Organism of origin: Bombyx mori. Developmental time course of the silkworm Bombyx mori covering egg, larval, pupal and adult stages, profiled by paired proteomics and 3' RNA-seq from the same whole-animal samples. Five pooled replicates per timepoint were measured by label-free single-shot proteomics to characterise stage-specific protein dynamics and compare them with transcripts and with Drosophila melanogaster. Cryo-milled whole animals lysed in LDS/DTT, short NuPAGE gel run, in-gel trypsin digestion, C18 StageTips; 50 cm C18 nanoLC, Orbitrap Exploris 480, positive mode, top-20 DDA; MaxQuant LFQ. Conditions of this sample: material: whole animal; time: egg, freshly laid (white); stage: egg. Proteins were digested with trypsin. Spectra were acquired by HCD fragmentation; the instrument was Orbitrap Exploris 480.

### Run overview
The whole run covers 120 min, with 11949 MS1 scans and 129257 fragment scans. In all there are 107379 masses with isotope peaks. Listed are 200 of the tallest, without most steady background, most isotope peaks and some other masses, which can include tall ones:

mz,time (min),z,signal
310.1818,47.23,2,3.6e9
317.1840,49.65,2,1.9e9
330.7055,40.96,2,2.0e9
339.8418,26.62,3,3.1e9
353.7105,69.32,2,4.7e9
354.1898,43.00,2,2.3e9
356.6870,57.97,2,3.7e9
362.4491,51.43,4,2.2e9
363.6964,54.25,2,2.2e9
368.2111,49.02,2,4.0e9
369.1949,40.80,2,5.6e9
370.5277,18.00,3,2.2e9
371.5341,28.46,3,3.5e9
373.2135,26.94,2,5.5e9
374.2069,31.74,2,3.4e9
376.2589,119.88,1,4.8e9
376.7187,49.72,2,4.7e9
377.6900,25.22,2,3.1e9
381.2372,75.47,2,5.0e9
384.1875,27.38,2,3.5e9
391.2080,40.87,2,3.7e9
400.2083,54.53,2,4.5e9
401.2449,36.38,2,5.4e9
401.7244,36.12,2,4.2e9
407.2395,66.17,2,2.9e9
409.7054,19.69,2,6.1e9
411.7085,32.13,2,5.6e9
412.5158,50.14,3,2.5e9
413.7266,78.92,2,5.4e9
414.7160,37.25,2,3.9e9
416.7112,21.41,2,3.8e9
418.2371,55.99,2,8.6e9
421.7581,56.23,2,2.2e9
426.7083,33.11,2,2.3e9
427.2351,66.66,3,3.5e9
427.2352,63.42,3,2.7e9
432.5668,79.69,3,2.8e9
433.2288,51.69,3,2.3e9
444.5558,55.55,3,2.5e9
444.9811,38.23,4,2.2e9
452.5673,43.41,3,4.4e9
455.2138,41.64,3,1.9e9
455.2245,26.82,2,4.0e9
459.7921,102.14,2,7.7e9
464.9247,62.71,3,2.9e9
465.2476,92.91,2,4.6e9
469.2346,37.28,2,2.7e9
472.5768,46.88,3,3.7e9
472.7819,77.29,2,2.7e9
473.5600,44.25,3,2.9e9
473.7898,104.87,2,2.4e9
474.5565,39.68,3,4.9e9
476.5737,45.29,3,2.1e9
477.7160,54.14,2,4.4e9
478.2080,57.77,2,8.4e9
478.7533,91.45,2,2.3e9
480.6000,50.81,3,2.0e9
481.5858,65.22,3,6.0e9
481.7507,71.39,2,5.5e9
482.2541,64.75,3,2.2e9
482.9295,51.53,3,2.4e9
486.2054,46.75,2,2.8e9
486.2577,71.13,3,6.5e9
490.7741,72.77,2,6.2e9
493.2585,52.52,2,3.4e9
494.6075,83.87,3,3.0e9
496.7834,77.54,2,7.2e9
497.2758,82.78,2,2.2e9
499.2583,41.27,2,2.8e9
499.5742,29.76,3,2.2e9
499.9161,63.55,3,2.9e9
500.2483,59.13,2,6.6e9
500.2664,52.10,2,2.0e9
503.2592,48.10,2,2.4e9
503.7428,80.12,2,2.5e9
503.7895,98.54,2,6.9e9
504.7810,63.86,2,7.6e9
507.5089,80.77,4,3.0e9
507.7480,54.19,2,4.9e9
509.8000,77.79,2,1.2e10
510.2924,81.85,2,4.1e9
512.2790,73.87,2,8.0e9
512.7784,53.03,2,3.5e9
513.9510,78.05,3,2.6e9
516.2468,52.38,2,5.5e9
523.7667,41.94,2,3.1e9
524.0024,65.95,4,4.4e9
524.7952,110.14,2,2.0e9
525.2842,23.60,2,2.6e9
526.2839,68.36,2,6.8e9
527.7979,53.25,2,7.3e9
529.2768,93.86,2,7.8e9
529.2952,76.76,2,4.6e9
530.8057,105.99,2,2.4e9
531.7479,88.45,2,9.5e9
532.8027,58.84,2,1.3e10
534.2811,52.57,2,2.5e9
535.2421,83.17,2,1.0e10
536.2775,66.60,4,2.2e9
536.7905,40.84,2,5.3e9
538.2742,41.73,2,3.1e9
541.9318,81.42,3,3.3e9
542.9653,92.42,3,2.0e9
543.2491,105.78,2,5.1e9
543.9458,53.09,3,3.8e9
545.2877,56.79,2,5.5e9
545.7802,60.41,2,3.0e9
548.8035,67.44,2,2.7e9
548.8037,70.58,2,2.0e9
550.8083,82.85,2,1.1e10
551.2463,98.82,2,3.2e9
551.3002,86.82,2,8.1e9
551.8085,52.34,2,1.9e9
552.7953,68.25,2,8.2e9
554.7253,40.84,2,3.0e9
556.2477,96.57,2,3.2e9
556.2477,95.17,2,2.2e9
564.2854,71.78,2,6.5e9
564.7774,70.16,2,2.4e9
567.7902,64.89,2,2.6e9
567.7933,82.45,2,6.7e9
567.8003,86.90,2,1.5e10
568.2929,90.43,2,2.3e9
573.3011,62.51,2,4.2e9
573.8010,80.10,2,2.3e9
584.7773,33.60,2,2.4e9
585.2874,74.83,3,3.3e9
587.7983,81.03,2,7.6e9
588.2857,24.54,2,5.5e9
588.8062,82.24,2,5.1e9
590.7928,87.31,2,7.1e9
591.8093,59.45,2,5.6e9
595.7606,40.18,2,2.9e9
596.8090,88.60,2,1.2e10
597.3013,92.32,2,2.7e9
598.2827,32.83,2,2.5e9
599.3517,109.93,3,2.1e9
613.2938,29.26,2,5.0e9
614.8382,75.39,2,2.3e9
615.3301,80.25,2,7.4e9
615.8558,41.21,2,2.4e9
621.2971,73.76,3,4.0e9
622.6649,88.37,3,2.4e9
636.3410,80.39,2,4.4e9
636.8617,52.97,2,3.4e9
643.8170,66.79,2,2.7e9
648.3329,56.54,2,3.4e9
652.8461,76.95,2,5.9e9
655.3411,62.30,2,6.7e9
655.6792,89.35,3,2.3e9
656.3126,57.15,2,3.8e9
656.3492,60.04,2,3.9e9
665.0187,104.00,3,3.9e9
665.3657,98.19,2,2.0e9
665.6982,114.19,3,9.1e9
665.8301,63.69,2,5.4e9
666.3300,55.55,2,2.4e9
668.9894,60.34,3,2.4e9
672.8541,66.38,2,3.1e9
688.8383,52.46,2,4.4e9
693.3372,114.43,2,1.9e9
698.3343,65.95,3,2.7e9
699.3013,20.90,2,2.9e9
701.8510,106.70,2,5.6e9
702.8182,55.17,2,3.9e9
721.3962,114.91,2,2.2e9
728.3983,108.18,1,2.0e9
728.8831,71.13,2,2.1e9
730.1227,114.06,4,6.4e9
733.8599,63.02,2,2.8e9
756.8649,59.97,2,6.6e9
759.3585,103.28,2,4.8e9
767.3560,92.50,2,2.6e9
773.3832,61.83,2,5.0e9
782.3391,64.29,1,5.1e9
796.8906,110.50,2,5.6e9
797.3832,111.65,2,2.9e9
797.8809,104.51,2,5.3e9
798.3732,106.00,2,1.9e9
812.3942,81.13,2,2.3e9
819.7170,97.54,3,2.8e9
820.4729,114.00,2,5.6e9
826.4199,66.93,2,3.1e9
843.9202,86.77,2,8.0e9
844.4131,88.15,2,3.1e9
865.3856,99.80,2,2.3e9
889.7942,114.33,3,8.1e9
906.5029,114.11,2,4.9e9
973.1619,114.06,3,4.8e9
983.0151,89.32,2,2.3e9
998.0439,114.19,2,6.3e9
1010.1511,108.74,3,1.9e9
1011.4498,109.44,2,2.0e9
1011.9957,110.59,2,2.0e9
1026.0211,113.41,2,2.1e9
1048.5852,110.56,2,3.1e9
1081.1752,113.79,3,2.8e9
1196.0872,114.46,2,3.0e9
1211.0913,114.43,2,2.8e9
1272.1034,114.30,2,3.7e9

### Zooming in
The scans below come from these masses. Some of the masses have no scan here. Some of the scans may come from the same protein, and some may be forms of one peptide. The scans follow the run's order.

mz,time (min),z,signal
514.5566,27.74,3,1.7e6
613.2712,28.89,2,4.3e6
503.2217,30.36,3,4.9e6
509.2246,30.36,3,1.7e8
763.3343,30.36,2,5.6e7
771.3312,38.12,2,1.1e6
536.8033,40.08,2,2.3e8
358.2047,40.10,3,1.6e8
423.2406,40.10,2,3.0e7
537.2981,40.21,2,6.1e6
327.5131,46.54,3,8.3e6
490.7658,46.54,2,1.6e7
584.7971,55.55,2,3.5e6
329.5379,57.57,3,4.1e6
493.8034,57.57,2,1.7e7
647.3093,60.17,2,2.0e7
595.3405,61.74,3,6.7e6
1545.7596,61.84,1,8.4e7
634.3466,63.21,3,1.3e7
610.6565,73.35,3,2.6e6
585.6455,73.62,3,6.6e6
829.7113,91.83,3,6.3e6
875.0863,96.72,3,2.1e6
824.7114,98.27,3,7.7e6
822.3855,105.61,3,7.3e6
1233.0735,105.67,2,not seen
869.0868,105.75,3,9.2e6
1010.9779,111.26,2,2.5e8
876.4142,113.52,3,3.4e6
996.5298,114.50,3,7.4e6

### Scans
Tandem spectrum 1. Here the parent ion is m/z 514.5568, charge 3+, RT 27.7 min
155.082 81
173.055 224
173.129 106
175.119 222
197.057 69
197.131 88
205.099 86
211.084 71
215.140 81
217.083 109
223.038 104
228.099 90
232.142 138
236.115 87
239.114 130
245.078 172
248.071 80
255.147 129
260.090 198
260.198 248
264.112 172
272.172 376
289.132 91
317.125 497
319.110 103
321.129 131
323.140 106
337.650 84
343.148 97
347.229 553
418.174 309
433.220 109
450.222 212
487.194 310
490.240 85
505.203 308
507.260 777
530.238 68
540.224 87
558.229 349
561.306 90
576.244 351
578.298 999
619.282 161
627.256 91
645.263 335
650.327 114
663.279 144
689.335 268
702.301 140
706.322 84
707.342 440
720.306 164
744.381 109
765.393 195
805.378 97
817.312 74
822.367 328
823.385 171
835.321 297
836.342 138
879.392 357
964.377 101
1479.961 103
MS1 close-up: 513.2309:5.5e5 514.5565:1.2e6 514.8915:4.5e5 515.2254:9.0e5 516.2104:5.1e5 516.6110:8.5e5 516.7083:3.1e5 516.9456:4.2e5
ID: YH[Oxidation]TSASGDEAC[Carbamidomethyl]SLK
Posterior probability: 0.75
Protein: Heat shock protein 83 (Hsp83, Q9BLC5), if the peptide is right
Fragment ions: internal GD 173.055; internal DE-CO 217.083; internal DE 245.078; internal C[Carbamidomethyl]S 248.071; internal SGD 260.090; y2 260.198; a2 289.132; b2 317.125; internal AC[Carbamidomethyl]S 319.110; b6-H2O^2 323.140; y3 347.229; b3 418.174; b4-H2O 487.194; y4-NH3 490.240; b4 505.203; y4 507.260; b5-H2O 558.229; b5 576.244; y5 578.298; b6-H2O 645.263; b6 663.279; y6-H2O 689.335; y6 707.342; b7 720.306; b8-H2O 817.312; y7 822.367; b8 835.321; y8 879.392; b9 964.377

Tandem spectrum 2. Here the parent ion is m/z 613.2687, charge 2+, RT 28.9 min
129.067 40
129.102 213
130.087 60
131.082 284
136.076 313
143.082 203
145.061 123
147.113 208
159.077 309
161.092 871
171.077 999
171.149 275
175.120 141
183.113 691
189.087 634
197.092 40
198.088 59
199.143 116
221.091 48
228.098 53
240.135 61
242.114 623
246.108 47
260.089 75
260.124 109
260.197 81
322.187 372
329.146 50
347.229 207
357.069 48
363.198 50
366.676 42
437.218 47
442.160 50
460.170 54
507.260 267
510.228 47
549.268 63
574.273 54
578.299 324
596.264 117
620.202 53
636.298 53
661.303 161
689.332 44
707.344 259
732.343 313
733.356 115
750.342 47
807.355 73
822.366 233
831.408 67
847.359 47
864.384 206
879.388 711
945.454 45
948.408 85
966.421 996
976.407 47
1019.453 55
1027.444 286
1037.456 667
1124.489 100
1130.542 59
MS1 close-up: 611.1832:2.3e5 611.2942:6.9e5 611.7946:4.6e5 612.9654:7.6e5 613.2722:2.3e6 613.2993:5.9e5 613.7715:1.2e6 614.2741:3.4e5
ID: TSASGDEAC[Carbamidomethyl]SLK
Posterior probability: 0.90
Protein: Heat shock protein 83 (Hsp83, Q9BLC5)
Fragment ions: y1-H2O 129.102; y1-NH3 130.087; internal SA-CO 131.082; internal SG 145.061; y1 147.113; internal SA 159.077; a2 161.092; b2-H2O 171.077; b2 189.087; internal SAS-H2O 228.098; b3-H2O 242.114; internal SAS 246.108; internal SGD 260.089; b3 260.124; y2 260.197; b4-H2O 329.146; y3 347.229; y4 507.260; y10-H2O^2 510.228; y5 578.299; y6-H2O 689.332; y6 707.344; y7 822.366; y8 879.388; y9-H2O 948.408; y9 966.421; y10-H2O 1019.453; y10 1037.456; y11 1124.489

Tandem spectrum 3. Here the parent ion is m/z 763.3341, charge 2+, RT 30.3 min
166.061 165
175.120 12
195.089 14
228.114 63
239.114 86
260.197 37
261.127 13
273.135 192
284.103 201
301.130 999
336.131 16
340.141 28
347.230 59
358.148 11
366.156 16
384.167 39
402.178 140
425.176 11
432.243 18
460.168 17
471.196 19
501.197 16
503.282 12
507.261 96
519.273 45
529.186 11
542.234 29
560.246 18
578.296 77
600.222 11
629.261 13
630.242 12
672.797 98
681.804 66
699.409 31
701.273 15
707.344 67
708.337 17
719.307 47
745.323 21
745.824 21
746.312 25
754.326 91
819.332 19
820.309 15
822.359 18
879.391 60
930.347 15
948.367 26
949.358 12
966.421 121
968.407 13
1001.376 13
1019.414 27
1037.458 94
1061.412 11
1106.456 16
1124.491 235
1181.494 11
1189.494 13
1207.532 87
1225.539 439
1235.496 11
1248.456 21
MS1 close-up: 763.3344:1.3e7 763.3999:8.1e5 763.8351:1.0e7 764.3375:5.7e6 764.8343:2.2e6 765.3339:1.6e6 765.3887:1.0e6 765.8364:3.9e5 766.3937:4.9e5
Against scan 2, this peptide measures about 300.13 Da heavier. Shared peaks include scan 2's y4, y5, y6, y7, y8, y9, y10 and y11. Moved by the same mass: scan 2's b3 to 560.246 (b5 here).
ID: YHTSASGDEAC[Carbamidomethyl]SLK
Posterior probability: 0.99
Protein: Heat shock protein 83 (Hsp83, Q9BLC5)
Fragment ions: internal HT 239.114; y2 260.197; a2 273.135; b2 301.130; y3 347.230; b3-H2O 384.167; b3 402.178; b4-H2O 471.196; b10-H2O^2 501.197; y4 507.261; b5-H2O 542.234; b5 560.246; y5 578.296; y13-H2O^2 672.797; y13^2 681.804; y6 707.344; precursor-H2O^2 754.326; b8 819.332; y7 822.359; y8 879.391; b9 948.367; y9 966.421; b10 1019.414; y10 1037.458; y11 1124.491; y12-H2O 1207.532; y12 1225.539; b12-H2O 1248.456

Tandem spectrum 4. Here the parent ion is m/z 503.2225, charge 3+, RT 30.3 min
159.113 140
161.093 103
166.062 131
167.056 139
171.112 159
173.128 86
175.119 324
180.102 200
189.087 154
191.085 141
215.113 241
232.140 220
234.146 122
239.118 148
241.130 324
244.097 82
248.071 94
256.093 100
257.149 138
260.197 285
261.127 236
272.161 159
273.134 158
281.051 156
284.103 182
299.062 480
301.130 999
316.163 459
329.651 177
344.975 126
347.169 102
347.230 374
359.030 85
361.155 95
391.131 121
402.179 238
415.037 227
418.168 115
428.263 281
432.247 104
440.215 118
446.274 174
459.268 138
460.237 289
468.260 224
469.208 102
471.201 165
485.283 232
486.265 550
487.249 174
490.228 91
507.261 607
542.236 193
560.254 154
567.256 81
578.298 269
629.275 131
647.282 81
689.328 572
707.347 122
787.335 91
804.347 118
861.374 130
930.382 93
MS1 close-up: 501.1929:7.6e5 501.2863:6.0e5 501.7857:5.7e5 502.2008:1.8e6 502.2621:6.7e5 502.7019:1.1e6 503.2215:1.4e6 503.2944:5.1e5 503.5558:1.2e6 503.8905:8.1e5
Against scan 3, the neutral mass is about 18.01 Da lighter. The peaks in common include scan 3's b2, b3, b5, y2, y3, y4, y5 and y6. Shifted by that mass: scan 3's y7 to 804.347, y8 to 861.374.
ID: YHTSASGD[Dehydrated]EAC[Carbamidomethyl]SLK
Posterior probability: 0.75
Alternative assignments: YHTSASGDE[Dehydrated]AC[Carbamidomethyl]SLK (0.10)
The site of the modification is ambiguous.
Protein: Heat shock protein 83 (Hsp83, Q9BLC5)
Fragment ions under the best match: y2 260.197; a2 273.134; b2 301.130; y3 347.230; internal C[Carbamidomethyl]SL 361.155; b3 402.179; b4-H2O 471.201; y4-NH3 490.228; y4 507.261; b5-H2O 542.236; b5 560.254; y5 578.298; b6-H2O 629.275; b6 647.282; y6-H2O 689.328; y6 707.347; y7-NH3 787.335; y7 804.347; y8 861.374

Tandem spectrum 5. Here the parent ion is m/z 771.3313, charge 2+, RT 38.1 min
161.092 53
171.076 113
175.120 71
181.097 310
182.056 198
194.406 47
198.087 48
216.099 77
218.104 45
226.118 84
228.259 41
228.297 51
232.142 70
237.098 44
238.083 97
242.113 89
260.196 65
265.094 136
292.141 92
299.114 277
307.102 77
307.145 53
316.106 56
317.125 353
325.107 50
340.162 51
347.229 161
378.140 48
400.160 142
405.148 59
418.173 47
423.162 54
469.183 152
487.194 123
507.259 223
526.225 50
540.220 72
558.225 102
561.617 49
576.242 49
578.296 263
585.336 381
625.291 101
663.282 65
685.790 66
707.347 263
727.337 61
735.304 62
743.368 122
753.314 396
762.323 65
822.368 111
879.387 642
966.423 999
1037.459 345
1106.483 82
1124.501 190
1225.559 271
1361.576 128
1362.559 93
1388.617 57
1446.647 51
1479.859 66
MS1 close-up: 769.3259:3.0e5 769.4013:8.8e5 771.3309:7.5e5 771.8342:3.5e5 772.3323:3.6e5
Compared with scan 3, the neutral mass is about 15.99 Da heavier. Shared peaks include scan 3's y5, y6, y7, y8, y9, y10, y11 and y12. Shifted by that mass: that scan's b2 to 317.125, b3 to 418.173, b5 to 576.242.
ID: YH[Oxidation]TSASGDEAC[Carbamidomethyl]SLK
Posterior probability: 0.75
Protein: Heat shock protein 83 (Hsp83, Q9BLC5), if the peptide is right
Fragment ions: internal ASG-H2O 198.087; internal ASG 216.099; y2 260.196; b2-H2O 299.114; b2 317.125; y3 347.229; b3-H2O 400.160; b3 418.173; b4-H2O 487.194; y4 507.259; b5-H2O 558.225; b5 576.242; y5 578.296; b6 663.282; y6 707.347; precursor-H2O^2 762.323; y7 822.368; y8 879.387; y9 966.423; y10 1037.459; y11-H2O 1106.483; y11 1124.501; y12 1225.559; y13-NH3 1361.576

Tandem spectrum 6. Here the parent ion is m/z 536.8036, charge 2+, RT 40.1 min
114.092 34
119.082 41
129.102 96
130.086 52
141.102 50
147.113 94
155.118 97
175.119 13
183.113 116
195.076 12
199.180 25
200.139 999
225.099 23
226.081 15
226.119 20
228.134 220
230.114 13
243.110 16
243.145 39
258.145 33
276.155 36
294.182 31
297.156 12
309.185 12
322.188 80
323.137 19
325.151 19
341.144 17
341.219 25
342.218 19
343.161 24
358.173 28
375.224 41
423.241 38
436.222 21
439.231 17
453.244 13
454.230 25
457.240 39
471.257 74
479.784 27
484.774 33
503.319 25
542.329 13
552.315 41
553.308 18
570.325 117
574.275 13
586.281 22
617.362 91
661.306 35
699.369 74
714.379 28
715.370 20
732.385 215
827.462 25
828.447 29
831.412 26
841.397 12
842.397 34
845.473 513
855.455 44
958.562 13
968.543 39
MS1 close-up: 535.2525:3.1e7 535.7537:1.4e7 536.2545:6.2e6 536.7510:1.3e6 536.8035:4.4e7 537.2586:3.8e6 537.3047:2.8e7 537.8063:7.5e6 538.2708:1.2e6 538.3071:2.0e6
ID: NILDNKVEK
Posterior probability: 0.99
Protein: Heat shock protein 83 (Hsp83, Q9BLC5)
Fragment ions: y1-H2O 129.102; y1-NH3 130.086; y1 147.113; a2 200.139; b2 228.134; internal NK 243.145; y2-H2O 258.145; y2 276.155; y5^2 309.185; b3 341.219; internal LDN 343.161; internal DNK 358.173; y3 375.224; y7^2 423.241; internal DNKV 457.240; internal LDNK 471.257; y8^2 479.784; y4 503.319; y5 617.362; y6-H2O 714.379; y6 732.385; y7-H2O 827.462; y7-NH3 828.447; y7 845.473; y8 958.562

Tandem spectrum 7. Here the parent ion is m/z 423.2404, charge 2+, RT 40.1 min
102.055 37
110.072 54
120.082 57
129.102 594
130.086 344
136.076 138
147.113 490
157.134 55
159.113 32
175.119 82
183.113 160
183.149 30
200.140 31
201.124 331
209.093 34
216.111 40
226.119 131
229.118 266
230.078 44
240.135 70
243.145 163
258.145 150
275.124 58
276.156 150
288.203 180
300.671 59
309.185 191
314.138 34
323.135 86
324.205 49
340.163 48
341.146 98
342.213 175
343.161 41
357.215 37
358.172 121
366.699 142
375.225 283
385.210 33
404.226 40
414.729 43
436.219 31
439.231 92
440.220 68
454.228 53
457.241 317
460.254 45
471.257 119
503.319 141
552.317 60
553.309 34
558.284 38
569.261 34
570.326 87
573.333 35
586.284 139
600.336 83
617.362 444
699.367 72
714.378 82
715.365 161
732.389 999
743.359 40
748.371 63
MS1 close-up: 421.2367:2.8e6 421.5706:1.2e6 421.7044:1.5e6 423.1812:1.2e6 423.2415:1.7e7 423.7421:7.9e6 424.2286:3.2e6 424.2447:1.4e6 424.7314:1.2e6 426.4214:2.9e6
Compared with scan 6, the neutral mass is about 227.13 Da lighter. The two peak together, so the shorter may have broken off the longer in the ion source. Recurring here: scan 6's y1, y2, y3, y4, y5, y5^2 and y6.
ID: LDNKVEK
Posterior probability: 0.99
Protein: Heat shock protein 83 (Hsp83, Q9BLC5)
Fragment ions: imm. E 102.055; y1-H2O 129.102; y1-NH3 130.086; y1 147.113; a2 201.124; b2 229.118; internal DN 230.078; internal NK 243.145; y2-H2O 258.145; y2 276.156; y5-NH3^2 300.671; y5^2 309.185; internal NKV 342.213; b3 343.161; y3-H2O 357.215; internal DNK 358.172; y6^2 366.699; y3 375.225; precursor-NH3^2 414.729; b4-NH3 454.228; internal DNKV 457.241; b4 471.257; y4 503.319; b5-H2O 552.317; b5 570.326; y5-NH3 600.336; y5 617.362; b6 699.367; y6-H2O 714.378; y6-NH3 715.365; y6 732.389

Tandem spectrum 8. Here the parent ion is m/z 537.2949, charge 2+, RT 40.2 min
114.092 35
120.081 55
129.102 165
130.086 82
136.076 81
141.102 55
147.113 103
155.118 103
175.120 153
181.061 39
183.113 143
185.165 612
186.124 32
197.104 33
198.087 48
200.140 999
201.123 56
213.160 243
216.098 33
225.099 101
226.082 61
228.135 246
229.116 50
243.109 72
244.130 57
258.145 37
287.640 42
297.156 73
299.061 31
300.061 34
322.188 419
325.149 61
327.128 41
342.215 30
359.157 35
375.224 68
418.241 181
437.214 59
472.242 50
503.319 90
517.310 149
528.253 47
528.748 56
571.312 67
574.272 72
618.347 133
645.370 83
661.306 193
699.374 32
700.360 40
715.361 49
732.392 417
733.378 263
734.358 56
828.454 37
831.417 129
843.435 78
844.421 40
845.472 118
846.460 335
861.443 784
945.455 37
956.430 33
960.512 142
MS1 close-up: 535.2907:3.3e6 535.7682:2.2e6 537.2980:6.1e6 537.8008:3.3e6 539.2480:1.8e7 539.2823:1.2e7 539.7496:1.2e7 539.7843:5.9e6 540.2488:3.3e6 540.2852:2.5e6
Relative to scan 6, this peptide measures about 0.98 Da heavier. Shared peaks include that scan's b2, y1, y3 and y4. Shifted by that mass: scan 6's y5 to 618.347, y6 to 733.378, y7 to 846.460.
ID: NILDN[Deamidated]KVEK
Posterior probability: 0.99
Protein: Heat shock protein 83 (Hsp83, Q9BLC5)
Fragment ions: y1-H2O 129.102; y1-NH3 130.086; y1 147.113; a2 200.140; b2 228.135; y2-H2O 258.145; internal DN[Deamidated]K 359.157; y3 375.224; internal LDN[Deamidated]K 472.242; y4 503.319; y5 618.347; b6 699.374; y6-H2O 715.361; y6 733.378; y7-H2O 828.454; y7 846.460

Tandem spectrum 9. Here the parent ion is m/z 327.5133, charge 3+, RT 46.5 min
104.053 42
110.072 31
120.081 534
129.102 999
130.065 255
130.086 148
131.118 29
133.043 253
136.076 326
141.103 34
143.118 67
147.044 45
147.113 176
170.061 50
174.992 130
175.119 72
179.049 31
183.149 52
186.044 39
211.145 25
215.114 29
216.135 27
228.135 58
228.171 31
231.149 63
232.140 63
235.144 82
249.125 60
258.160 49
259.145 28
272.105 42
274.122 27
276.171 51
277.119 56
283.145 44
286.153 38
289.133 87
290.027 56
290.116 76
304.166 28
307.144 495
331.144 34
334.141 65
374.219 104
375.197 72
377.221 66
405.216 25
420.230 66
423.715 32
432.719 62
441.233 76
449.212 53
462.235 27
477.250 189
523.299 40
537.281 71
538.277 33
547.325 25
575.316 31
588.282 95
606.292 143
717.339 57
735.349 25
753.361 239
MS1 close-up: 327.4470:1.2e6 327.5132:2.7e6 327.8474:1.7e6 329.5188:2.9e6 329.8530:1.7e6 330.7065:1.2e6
ID: VKFEGLC[Carbamidomethyl]K
Posterior probability: 0.99
Protein: Heat shock protein 83 (Hsp83, Q9BLC5)
Fragment ions: imm. F 120.081; y1-H2O 129.102; y1-NH3 130.086; imm. C(cam) 133.043; y1 147.113; b2-NH3 211.145; b2 228.171; y2-H2O 289.133; y2-NH3 290.116; y2 307.144; internal GLC[Carbamidomethyl] 331.144; internal FEG 334.141; internal KFE 405.216; y3 420.230; y7-NH3^2 432.719; y7^2 441.233; internal KFEG 462.235; y4 477.250; y5-H2O 588.282; y5 606.292; y6-H2O 735.349; y6 753.361

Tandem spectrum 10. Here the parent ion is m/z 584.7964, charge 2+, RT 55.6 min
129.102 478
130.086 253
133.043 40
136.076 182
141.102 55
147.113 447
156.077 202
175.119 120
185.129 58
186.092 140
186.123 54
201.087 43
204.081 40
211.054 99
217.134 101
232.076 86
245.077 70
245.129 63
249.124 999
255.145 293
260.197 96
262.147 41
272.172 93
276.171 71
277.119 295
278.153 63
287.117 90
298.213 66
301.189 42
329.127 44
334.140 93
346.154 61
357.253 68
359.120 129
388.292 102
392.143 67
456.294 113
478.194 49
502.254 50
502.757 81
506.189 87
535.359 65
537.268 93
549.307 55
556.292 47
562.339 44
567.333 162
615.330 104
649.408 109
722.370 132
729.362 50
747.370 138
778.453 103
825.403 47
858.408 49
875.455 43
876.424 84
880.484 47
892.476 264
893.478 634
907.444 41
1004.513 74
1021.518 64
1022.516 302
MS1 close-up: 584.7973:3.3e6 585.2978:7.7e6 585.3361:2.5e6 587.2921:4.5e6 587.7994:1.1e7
ID: FEGLC[Carbamidomethyl]K[Carbamidomethyl]VMK
Posterior probability: 0.70
Protein: Heat shock protein 83 (Hsp83, Q9BLC5), if the peptide is right
Fragment ions: y1-H2O 129.102; y1-NH3 130.086; imm. C(cam) 133.043; y1 147.113; a2 249.124; b2 277.119; y2 278.153; b3 334.140; y8-H2O^2 502.254; y4 562.339; y5 722.370; y7-NH3 875.455; y7 892.476; y8 1021.518

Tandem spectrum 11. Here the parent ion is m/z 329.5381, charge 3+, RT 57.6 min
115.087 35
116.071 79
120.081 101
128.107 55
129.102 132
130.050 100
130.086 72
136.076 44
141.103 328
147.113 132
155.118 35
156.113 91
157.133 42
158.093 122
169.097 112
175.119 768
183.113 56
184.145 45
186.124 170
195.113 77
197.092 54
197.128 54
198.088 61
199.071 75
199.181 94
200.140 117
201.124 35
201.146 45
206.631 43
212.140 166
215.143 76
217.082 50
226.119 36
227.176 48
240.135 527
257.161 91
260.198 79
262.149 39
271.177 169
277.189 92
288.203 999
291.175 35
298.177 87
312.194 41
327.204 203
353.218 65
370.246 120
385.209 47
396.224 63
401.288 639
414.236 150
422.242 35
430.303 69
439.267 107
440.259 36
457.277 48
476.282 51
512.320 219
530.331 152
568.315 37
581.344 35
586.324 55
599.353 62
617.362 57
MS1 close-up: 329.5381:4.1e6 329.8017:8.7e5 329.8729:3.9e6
ID: [Carbamidomethyl]-AKLSELLR
Posterior probability: 0.45
Alternative assignments: AK[Carbamidomethyl]LSELLR (0.25)
The site of the modification is ambiguous.
Protein: Heat shock protein 83 (Hsp83, Q9BLC5), if the peptide is right
Fragment ions under the best match: b2-H2O^2 120.081; y1-NH3 158.093; y1 175.119; internal LS-H2O 183.113; internal SE-H2O 199.071; internal LL-CO 199.181; internal LS 201.124; y3^2 201.146; internal SE 217.082; internal LL 227.176; b2-NH3 240.135; b2 257.161; y2-NH3 271.177; y2 288.203; b3-NH3 353.218; b3 370.246; y3 401.288; b4-H2O 439.267; b4 457.277; y4-H2O 512.320; y4 530.331; b5-H2O 568.315; b5 586.324; y5-H2O 599.353; y5 617.362

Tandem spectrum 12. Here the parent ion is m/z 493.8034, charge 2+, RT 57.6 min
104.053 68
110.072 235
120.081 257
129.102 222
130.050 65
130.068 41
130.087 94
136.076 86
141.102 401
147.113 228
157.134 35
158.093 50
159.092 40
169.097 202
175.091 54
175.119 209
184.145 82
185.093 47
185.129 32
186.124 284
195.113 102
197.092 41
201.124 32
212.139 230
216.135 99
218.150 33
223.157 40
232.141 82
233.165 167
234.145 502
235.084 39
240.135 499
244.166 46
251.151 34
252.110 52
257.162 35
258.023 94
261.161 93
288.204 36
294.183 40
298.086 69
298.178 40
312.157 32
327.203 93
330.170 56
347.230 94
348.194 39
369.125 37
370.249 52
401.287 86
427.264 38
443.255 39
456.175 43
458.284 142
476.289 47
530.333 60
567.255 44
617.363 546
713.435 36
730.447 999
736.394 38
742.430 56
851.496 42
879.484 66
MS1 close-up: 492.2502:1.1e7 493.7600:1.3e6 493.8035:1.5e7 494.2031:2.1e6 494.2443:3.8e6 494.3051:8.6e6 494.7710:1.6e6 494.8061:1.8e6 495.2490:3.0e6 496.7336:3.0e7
ID: AK[Carbamidomethyl]LSELLR
Posterior probability: 0.85
Protein: Heat shock protein 83 (Hsp83, Q9BLC5)
Fragment ions: y1-NH3 158.093; y1 175.119; b2-NH3 240.135; b2 257.162; y2 288.204; b3 370.249; y3 401.287; y7^2 458.284; y4 530.333; y5 617.363; y6 730.447

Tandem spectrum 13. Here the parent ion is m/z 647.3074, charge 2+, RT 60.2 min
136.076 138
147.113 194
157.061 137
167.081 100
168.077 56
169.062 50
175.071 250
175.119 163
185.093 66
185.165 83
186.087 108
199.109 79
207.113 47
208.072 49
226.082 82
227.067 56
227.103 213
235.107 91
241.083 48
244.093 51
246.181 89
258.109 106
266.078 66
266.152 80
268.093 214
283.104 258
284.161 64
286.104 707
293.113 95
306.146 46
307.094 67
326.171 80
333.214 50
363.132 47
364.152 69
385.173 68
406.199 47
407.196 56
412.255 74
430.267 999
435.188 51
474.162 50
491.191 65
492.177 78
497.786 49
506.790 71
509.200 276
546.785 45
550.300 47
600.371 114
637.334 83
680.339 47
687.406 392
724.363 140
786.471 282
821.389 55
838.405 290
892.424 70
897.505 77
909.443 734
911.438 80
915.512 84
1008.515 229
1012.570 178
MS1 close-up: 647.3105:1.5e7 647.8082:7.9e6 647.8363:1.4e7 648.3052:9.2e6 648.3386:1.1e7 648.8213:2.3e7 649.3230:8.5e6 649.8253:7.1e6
ID: [Acetyl]-DQVANSSFVER
Posterior probability: 0.80
Protein: Heat shock protein 83 (Hsp83, Q9BLC5), if the peptide is right
Fragment ions: y1 175.119; a2 258.109; b2-H2O 268.093; b2 286.104; b3 385.173; y4 550.300; y5 637.334; y6 724.363; y7 838.405; y8-NH3 892.424; y8 909.443; y9 1008.515

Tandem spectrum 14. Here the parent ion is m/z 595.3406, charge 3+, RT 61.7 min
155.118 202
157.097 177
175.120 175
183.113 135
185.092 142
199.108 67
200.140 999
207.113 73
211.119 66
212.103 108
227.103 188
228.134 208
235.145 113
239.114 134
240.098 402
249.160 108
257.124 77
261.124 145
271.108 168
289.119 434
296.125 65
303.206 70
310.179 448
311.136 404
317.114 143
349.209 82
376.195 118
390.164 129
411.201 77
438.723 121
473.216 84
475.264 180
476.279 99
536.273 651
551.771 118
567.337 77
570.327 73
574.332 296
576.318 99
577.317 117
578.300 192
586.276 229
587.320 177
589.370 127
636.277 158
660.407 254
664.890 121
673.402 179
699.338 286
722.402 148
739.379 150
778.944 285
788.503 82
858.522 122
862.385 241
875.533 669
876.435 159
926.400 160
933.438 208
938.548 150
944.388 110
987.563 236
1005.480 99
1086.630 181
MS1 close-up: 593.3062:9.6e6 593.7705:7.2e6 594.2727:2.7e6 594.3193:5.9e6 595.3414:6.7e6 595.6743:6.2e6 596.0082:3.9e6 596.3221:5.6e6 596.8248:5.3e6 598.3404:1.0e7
Compared with scan 6, the neutral mass is about 711.41 Da heavier. Recurring here: that scan's b2. Moved by the same mass, divided by the ion's charge: that scan's y1 to 858.522 (y7 here), y2 to 987.563 (y8 here), y3 to 1086.630 (y9 here), y5^2 to 664.890 (y11^2 here), y7^2 to 778.944 (y13^2 here).
ID: NILDNKVEK[Carbamidomethyl]VVVSNR
Posterior probability: 0.90
Protein: Heat shock protein 83 (Hsp83, Q9BLC5)
Fragment ions: y1 175.120; a2 200.140; b2 228.134; y3 376.195; y4 475.264; y5 574.332; y11^2 664.890; y6 673.402; y12^2 722.402; y13^2 778.944; y7 858.522; y8 987.563; y9 1086.630

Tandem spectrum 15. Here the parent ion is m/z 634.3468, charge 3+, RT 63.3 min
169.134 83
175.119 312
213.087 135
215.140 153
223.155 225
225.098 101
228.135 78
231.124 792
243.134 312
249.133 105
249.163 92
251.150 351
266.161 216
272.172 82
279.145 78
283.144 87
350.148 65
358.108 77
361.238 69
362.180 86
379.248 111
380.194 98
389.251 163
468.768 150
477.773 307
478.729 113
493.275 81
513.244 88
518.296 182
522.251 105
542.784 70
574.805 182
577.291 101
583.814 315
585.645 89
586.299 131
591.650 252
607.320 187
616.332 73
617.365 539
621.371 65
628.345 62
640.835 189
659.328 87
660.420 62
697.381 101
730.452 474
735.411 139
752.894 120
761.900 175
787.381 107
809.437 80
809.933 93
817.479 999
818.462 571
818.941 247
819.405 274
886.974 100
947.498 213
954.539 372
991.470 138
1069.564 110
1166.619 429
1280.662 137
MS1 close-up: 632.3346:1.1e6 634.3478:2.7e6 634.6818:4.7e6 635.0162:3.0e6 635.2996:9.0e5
ID: KHLEINPDHSIVETLR
Posterior probability: 0.99
Protein: Heat shock protein 83 (Hsp83, Q9BLC5)
Fragment ions: y1 175.119; internal PD 213.087; internal TL 215.140; internal HL-CO 223.155; internal HS 225.098; internal IN 228.135; internal LE 243.134; b2-NH3 249.133; internal HL 251.150; b2 266.161; internal PDH 350.148; b3-H2O 361.238; b3 379.248; internal HLE 380.194; y3 389.251; y8-H2O^2 468.768; y8^2 477.773; internal HLEI 493.275; y4 518.296; b9^2 542.784; y10-H2O^2 574.805; b10-H2O^2 577.291; y10^2 583.814; b10^2 586.299; y15^3 591.650; y5 617.365; b5 621.371; precursor-H2O^3 628.345; y11^2 640.835; y12^2 697.381; y6 730.452; b6 735.411; y13-H2O^2 752.894; y13^2 761.900; y14-H2O^2 809.437; y14-NH3^2 809.933; y7 817.479; y15^2 886.974; b8 947.498; y8 954.539; y9 1069.564; y10 1166.619; y11 1280.662

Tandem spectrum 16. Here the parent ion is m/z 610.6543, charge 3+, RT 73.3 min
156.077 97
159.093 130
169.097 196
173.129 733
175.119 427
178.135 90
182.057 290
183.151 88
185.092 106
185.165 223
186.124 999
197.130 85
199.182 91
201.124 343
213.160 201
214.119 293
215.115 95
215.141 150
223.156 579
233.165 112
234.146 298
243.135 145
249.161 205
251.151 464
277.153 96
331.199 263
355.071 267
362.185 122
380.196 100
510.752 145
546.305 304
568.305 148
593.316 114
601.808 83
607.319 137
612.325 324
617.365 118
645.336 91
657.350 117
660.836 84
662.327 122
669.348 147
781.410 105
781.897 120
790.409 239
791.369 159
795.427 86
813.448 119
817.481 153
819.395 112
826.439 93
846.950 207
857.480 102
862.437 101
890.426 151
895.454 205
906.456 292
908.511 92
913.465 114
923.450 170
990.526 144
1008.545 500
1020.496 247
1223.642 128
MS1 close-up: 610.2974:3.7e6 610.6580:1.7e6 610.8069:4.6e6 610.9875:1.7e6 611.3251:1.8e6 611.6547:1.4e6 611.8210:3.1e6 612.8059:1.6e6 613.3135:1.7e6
Compared with scan 15, the neutral mass is about 71.08 Da lighter. The peaks in common include that scan's y1, y5 and y7.
ID: HLEINPDH[Carbamidomethyl]SIVETLR
Posterior probability: 0.75
Protein: Heat shock protein 83 (Hsp83, Q9BLC5), if the peptide is right
Fragment ions: y1 175.119; y3-H2O^2 186.124; a2 223.156; b2 251.151; b3-H2O 362.185; b3 380.196; b5 607.319; y10^2 612.325; y5 617.365; y11-NH3^2 660.836; y11^2 669.348; y13-H2O^2 781.410; y13-NH3^2 781.897; y13^2 790.409; y7 817.481; b7 819.395; y14^2 846.950; y10 1223.642

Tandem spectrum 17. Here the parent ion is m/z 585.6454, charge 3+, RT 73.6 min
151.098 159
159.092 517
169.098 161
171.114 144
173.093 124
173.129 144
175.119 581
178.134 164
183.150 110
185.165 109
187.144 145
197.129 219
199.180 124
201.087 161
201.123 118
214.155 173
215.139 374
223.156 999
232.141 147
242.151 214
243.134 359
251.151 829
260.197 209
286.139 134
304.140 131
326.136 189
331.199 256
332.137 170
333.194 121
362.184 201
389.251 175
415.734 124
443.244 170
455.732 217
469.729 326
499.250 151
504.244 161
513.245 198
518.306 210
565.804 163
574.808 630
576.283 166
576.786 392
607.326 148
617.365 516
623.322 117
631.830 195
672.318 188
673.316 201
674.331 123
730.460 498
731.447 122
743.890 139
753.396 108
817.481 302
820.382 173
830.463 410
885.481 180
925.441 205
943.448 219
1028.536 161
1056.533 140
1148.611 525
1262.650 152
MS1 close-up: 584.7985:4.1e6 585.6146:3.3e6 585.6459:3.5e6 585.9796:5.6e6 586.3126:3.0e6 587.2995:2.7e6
Compared with scan 15, the neutral mass is about 146.10 Da lighter. Shared peaks include that scan's y1, y3, y5 and y7. Moved by the same mass, divided by the ion's charge: that scan's b9^2 to 469.729 (b8^2 here), b10^2 to 513.245 (b9^2 here).
ID: HLEINPD[Dehydrated]HSIVETLR
Posterior probability: 0.85
Protein: Heat shock protein 83 (Hsp83, Q9BLC5)
Fragment ions: internal SI-CO 173.129; y1 175.119; internal TL-CO 187.144; internal TL-H2O 197.129; internal SI 201.123; internal TL 215.139; a2 223.156; internal LE 243.134; b2 251.151; internal PD[Dehydrated]H 332.137; b3-H2O 362.184; y3 389.251; b8^2 469.729; b9-H2O^2 504.244; b9^2 513.245; y10-H2O^2 565.804; y10^2 574.808; b5 607.326; y5 617.365; y11-NH3^2 623.322; y11^2 631.830; y13-H2O^2 743.890; y7 817.481; y10 1148.611; y11 1262.650

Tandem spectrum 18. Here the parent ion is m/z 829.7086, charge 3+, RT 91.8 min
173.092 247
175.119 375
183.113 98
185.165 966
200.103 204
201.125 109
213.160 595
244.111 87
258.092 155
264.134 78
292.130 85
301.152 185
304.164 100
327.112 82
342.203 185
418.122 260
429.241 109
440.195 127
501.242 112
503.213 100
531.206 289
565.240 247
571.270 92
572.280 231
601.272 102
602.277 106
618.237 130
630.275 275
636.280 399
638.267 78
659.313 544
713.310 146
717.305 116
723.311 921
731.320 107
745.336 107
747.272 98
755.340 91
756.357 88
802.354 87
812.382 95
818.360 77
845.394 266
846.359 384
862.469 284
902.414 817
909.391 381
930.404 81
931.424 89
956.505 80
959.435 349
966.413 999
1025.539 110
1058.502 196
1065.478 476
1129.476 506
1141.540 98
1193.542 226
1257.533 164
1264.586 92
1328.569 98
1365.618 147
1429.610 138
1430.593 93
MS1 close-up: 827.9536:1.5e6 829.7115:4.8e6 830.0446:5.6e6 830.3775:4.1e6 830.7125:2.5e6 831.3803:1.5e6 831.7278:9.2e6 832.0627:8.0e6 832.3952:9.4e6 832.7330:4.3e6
ID: LVESPC[Carbamidomethyl]C[Carbamidomethyl]IVTAQYGWSANM[Oxidation]ER
Posterior probability: 0.99
Protein: Heat shock protein 83 (Hsp83, Q9BLC5)
Fragment ions: internal TA 173.092; y1 175.119; internal VT-H2O 183.113; a2 185.165; internal AQ 200.103; internal VT 201.125; b2 213.160; internal GW 244.111; internal PC[Carbamidomethyl] 258.092; internal QY-CO 264.134; internal QY 292.130; internal TAQ 301.152; y2 304.164; b3 342.203; internal PC[Carbamidomethyl]C[Carbamidomethyl] 418.122; y4-CH4SO 501.242; internal PC[Carbamidomethyl]C[Carbamidomethyl]I 531.206; y4 565.240; y5-CH4SO 572.280; internal PC[Carbamidomethyl]C[Carbamidomethyl]IV 630.275; y5 636.280; y6-CH4SO 659.313; y6 723.311; internal PC[Carbamidomethyl]C[Carbamidomethyl]IVT 731.320; y14-H2O^2 812.382; a7 818.360; y7-CH4SO 845.394; b7 846.359; y8-CH4SO 902.414; y7 909.391; b8 959.435; y8 966.413; b9 1058.502; y9-CH4SO 1065.478; y9 1129.476; b10-H2O 1141.540; y10-CH4SO 1193.542; y10 1257.533; y11 1328.569; y12-CH4SO 1365.618; y12 1429.610

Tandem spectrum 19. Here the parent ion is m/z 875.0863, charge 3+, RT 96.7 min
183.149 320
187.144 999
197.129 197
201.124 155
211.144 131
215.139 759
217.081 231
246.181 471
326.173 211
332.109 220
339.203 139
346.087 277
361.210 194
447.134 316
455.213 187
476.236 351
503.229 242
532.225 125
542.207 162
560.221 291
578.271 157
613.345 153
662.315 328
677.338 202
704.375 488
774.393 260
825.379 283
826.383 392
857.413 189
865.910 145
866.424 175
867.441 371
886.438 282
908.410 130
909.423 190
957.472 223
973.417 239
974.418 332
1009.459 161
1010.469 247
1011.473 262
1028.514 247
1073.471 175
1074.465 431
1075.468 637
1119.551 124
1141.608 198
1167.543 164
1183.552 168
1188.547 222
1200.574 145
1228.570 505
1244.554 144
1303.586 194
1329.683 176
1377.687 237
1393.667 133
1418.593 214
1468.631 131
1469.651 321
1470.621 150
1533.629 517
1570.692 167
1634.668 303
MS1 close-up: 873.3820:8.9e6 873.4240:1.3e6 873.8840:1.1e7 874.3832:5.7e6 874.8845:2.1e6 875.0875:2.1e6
ID: RGYEVVYMTEPIDEYVVQQM[Oxidation]R at M+2
Posterior probability: 0.80
Protein: Heat shock protein 83 (Hsp83, Q9BLC5), if the peptide is right
Fragment ions: y4 578.271; y5-CH4SO 613.345; y5 677.338; b6 704.375; b7 867.441; y9-CH4SO 1119.551; y9 1183.552; a10 1200.574; b10 1228.570; y11-CH4SO 1329.683; y11 1393.667

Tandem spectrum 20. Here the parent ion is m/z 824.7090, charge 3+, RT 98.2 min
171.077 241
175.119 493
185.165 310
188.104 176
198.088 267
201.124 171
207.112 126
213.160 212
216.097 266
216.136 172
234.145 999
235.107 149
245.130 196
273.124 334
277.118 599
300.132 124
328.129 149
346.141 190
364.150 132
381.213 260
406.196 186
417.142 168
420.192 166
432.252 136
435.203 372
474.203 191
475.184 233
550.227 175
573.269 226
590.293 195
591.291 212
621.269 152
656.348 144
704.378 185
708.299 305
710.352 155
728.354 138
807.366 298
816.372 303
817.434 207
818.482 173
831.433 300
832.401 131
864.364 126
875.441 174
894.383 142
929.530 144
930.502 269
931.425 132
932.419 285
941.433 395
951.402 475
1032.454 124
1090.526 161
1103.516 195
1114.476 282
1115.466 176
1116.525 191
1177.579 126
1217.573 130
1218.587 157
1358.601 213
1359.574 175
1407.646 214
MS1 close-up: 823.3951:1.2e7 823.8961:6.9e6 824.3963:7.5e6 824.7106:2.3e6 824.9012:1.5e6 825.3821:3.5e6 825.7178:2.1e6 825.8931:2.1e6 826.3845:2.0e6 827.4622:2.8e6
Relative to scan 18, the neutral mass is about 15.00 Da lighter. The peaks in common include scan 18's b2 and y1. Shifted by that mass: that scan's y4 to 550.227, y5 to 621.269, y6 to 708.299, y7 to 894.383, y8 to 951.402.
ID: LVESPC[Carbamidomethyl]C[Carbamidomethyl]IVTAQYGWSAN[Deamidated]MER
Posterior probability: 0.90
Protein: Heat shock protein 83 (Hsp83, Q9BLC5)
Fragment ions: y1 175.119; a2 185.165; b2 213.160; y6-NH3^2 346.141; internal AQYG 420.192; y3 435.203; y4 550.227; y5 621.269; y6 708.299; y7 894.383; b8-H2O 941.433; y8 951.402; y9 1114.476

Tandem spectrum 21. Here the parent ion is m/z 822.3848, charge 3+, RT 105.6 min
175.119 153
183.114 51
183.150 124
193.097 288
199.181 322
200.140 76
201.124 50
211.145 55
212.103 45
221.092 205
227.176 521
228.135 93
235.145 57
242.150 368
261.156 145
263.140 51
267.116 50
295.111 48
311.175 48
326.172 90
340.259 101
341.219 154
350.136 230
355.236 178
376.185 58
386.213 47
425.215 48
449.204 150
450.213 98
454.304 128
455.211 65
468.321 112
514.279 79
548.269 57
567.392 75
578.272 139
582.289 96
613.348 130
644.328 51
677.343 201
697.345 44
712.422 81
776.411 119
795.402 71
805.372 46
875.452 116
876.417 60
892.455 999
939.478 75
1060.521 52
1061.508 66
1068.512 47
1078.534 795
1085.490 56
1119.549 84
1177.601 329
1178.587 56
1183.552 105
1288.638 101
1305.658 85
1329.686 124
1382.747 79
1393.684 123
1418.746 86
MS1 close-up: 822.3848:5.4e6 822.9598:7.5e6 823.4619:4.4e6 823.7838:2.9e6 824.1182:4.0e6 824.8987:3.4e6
ID: GYEVVYMTEPIDEYVVQQM[Oxidation]R
Posterior probability: 0.99
Protein: Heat shock protein 83 (Hsp83, Q9BLC5)
Fragment ions: y1 175.119; a2 193.097; b2 221.092; internal PID 326.172; b3 350.136; y3-CH4SO 386.213; b4 449.204; y3 450.213; b5 548.269; y4 578.272; y5-CH4SO 613.348; y5 677.343; y11^2 697.345; y6 776.411; y7 939.478; y8 1068.512; y9-CH4SO 1119.549; y9 1183.552; y11-CH4SO 1329.686; y11 1393.684
Probable co-eluting peptide: ILLQVWPNVNSYAK, 2+, precursor 822.96. Ions: b2 227.176; b3 340.259; b4 468.321; b5 567.392; y5 582.289; y7 795.402; y8 892.455; y9 1078.534; y10 1177.601; y11 1305.658; y12 1418.746

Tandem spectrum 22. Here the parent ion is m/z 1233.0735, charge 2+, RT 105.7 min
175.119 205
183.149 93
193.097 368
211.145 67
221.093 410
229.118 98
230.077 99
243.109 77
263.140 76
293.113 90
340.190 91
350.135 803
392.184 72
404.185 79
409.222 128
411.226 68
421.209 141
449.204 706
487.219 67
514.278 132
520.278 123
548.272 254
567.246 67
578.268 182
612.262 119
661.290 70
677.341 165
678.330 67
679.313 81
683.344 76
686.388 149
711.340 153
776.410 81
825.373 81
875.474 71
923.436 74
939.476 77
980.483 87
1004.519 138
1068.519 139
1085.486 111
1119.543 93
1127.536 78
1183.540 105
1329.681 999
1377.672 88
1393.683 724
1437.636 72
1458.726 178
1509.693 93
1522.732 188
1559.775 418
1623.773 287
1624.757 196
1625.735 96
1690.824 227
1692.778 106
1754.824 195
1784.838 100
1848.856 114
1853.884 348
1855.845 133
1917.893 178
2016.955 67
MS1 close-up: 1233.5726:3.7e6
The same neutral mass as scan 21, at another charge and at about the same time. Recurring here: that scan's y1, y4, y5, y6, y7, y8, y9 and y11.
ID: GYEVVYMTEPIDEYVVQQM[Oxidation]R
Posterior probability: 0.99
Protein: Heat shock protein 83 (Hsp83, Q9BLC5)
Fragment ions: y1 175.119; internal PI-CO 183.149; a2 193.097; internal PI 211.145; b2 221.093; internal EV 229.118; internal VY 263.140; internal YE 293.113; internal EPI 340.190; b3 350.135; internal YEV 392.184; a4 421.209; b4 449.204; y4-CH4SO 514.278; a5 520.278; b5 548.272; y4 578.268; y5 677.341; a6 683.344; b6 711.340; y6 776.410; y7-CH4SO 875.474; y7 939.476; y8-CH4SO 1004.519; y8 1068.519; y9-CH4SO 1119.543; y9 1183.540; y11-CH4SO 1329.681; y11 1393.683; y12-CH4SO 1458.726; y12 1522.732; y13-CH4SO 1559.775; y13 1623.773; y14-CH4SO 1690.824; y14 1754.824; y15-CH4SO 1853.884; y15 1917.893; y16 2016.955

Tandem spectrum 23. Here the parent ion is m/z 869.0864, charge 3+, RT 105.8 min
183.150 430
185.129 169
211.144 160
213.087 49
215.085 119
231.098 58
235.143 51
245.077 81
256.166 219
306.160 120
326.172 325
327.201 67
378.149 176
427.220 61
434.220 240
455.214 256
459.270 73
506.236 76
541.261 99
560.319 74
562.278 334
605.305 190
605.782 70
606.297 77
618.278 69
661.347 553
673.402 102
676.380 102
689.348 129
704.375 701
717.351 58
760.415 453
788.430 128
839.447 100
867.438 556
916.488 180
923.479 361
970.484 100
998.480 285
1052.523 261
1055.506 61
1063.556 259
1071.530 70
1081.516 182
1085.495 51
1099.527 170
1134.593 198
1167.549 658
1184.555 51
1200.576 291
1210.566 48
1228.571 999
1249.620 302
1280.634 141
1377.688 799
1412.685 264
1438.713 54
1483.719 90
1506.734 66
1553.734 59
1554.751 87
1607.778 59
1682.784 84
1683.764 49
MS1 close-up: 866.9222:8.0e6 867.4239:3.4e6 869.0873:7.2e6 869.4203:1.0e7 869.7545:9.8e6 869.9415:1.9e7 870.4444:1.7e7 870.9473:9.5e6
ID: RGYEVVYMTEPIDEYVVQQMR
Posterior probability: 0.99
Protein: Heat shock protein 83 (Hsp83, Q9BLC5)
Fragment ions: internal PI-CO 183.150; internal PI 211.144; internal TE-H2O 213.087; internal TE 231.098; internal DE 245.077; y2 306.160; internal PID 326.172; y3 434.220; internal EPID 455.214; b4 506.236; b9-H2O^2 541.261; y4 562.278; b5 605.305; b10-H2O^2 605.782; internal PIDEY 618.278; y5 661.347; a6 676.380; y11^2 689.348; b6 704.375; internal PIDEYV 717.351; y6 760.415; a7 839.447; b7 867.438; y7 923.479; a8 970.484; b8 998.480; y8 1052.523; a9 1071.530; b9-H2O 1081.516; b9 1099.527; y9 1167.549; a10 1200.576; b10-H2O 1210.566; b10 1228.571; y10 1280.634; y11 1377.688; b12 1438.713; y12 1506.734; b13 1553.734; y13 1607.778; b14 1682.784
Probable co-eluting peptide: LAAAYDAFQDLTGNLR, 2+, precursor 869.94. Ions: b2 185.129; b3 256.166; b4 327.201; y4 459.270; y5 560.319; y6 673.402; y7 788.430; y8 916.488; y9 1063.556; y10 1134.593; y11 1249.620; y12 1412.685; y13 1483.719; y14 1554.751

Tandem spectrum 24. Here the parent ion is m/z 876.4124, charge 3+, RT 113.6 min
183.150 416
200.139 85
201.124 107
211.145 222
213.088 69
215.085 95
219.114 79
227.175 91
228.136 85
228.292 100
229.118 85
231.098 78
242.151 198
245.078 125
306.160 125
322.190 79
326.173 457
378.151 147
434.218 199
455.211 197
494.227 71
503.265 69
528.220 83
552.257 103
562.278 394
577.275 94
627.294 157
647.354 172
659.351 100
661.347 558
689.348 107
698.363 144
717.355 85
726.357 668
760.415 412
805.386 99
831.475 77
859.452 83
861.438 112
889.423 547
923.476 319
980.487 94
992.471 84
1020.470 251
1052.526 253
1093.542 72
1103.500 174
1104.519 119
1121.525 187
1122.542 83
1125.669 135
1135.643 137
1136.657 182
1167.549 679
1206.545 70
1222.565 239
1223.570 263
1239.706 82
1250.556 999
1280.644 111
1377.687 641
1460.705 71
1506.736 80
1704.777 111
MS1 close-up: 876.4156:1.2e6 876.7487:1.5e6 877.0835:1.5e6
Against scan 23, the neutral mass is about 21.98 Da heavier. The peaks in common include that scan's y6, y7, y8, y9, y10, y11, y11^2 and y12. Shifted by that mass: scan 23's b4 to 528.220, b5 to 627.294, b6 to 726.357, b7 to 889.423, b8 to 1020.470.
ID: RGYEVVYMTEPIDEYVVQQMR + a sodium ion in place of a proton (+21.982 Da) (site open)
Posterior probability: 0.90
Protein: Heat shock protein 83 (Hsp83, Q9BLC5)
Fragment ions: internal PI-CO 183.150; internal VQ-CO 200.139; internal ID-CO 201.124; internal PI 211.145; internal TE-H2O 213.088; internal VQ 228.136; internal ID 229.118; internal TE 231.098; internal DE 245.078; y2 306.160; internal PID 326.173; y3 434.218; b4 528.220; b9-H2O^2 552.257; y4 562.278; b5 627.294; y5 661.347; y11^2 689.348; a6 698.363; b6 726.357; y6 760.415; b7 889.423; y7 923.476; y16-NH3^2 992.471; b8 1020.470; y8 1052.526; b9-H2O 1103.500; b9 1121.525; y9 1167.549; a10 1222.565; a10 13C 1223.570; b10 1250.556; y10 1280.644; y11 1377.687; b12 1460.705; y12 1506.736; b14 1704.777

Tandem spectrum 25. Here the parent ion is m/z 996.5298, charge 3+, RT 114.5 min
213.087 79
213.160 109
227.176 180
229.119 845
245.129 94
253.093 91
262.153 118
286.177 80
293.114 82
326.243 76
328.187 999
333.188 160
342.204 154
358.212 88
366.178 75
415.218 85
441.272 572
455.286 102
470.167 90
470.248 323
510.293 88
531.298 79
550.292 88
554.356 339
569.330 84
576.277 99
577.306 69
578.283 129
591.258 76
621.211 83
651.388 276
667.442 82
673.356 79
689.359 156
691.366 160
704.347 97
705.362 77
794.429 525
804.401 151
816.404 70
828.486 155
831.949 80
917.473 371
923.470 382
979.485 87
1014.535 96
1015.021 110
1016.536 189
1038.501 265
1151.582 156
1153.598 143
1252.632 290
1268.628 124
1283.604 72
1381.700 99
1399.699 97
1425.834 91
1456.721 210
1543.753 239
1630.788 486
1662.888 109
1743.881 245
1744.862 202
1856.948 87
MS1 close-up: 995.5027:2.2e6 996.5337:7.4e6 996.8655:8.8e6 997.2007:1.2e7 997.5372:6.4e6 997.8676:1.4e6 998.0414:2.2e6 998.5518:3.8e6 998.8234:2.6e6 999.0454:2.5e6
ID: DLVILLYETALLSSGFTLDEPQVHASR
Posterior probability: 0.99
Protein: Heat shock protein 83 (Hsp83, Q9BLC5)
Fragment ions: internal LV 213.160; internal IL 227.176; b2 229.119; y2 262.153; internal TAL 286.177; internal YE 293.114; internal LVI 326.243; b3 328.187; y3 333.188; internal ETAL 415.218; b4 441.272; y4 470.248; b5 554.356; b6 667.442; y7 794.429; y8 923.470; y19^2 1015.021; y9 1038.501; y10 1151.582; y11 1252.632; y12-H2O 1381.700; y12 1399.699; y13 1456.721; y14 1543.753; y15 1630.788; y16 1743.881; y17 1856.948

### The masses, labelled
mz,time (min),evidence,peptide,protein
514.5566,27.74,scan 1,YH[Oxidation]TSASGDEAC[Carbamidomethyl]SLK (uncertain),"Hsp83, if the peptide is right"
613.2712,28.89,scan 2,TSASGDEAC[Carbamidomethyl]SLK,Hsp83
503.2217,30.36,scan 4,YHTSASGD[Dehydrated]EAC[Carbamidomethyl]SLK (site uncertain),Hsp83
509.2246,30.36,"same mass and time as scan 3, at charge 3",YHTSASGDEAC[Carbamidomethyl]SLK,Hsp83
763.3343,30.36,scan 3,YHTSASGDEAC[Carbamidomethyl]SLK,Hsp83
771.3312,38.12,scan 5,YH[Oxidation]TSASGDEAC[Carbamidomethyl]SLK (uncertain),"Hsp83, if the peptide is right"
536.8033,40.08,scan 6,NILDNKVEK,Hsp83
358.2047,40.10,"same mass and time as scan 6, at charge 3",NILDNKVEK,Hsp83
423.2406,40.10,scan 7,LDNKVEK,Hsp83
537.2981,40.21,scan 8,NILDN[Deamidated]KVEK,Hsp83
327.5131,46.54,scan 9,VKFEGLC[Carbamidomethyl]K,Hsp83
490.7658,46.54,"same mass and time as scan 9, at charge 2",VKFEGLC[Carbamidomethyl]K,Hsp83
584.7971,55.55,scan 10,FEGLC[Carbamidomethyl]K[Carbamidomethyl]VMK (uncertain),"Hsp83, if the peptide is right"
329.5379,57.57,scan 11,[Carbamidomethyl]-AKLSELLR (only a guess),"Hsp83, if the peptide is right"
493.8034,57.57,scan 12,AK[Carbamidomethyl]LSELLR,Hsp83
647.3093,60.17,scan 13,[Acetyl]-DQVANSSFVER (uncertain),"Hsp83, if the peptide is right"
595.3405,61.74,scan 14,NILDNKVEK[Carbamidomethyl]VVVSNR,Hsp83
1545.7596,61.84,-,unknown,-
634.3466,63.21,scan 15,KHLEINPDHSIVETLR,Hsp83
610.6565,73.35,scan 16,HLEINPDH[Carbamidomethyl]SIVETLR (uncertain),"Hsp83, if the peptide is right"
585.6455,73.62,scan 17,HLEINPD[Dehydrated]HSIVETLR,Hsp83
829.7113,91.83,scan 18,LVESPC[Carbamidomethyl]C[Carbamidomethyl]IVTAQYGWSANM[Oxidation]ER,Hsp83
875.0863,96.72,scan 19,RGYEVVYMTEPIDEYVVQQM[Oxidation]R at M+2 (uncertain),"Hsp83, if the peptide is right"
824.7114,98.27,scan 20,LVESPC[Carbamidomethyl]C[Carbamidomethyl]IVTAQYGWSAN[Deamidated]MER,Hsp83
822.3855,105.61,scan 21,GYEVVYMTEPIDEYVVQQM[Oxidation]R,Hsp83
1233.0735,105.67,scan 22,GYEVVYMTEPIDEYVVQQM[Oxidation]R,Hsp83
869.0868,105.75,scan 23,RGYEVVYMTEPIDEYVVQQMR,Hsp83
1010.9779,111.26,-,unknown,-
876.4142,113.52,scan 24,"RGYEVVYMTEPIDEYVVQQMR and a sodium ion in place of a proton (+21.982 Da), position not fixed by the fragments",Hsp83
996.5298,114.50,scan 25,DLVILLYETALLSSGFTLDEPQVHASR,Hsp83

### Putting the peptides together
- Scans 2, 3, 4, 6, 7, 8, 9, 12, 14, 15, 17, 18, 20, 21, 22, 23, 24 and 25: 13 peptides of Heat shock protein 83 (Hsp83, Q9BLC5). These scans cover residues 442-463, 499-519, 551-558, 562-597, 617-632 and 646-672 of its 716 residues. Scans 1, 5, 10, 11, 13, 16 and 19 may belong here too.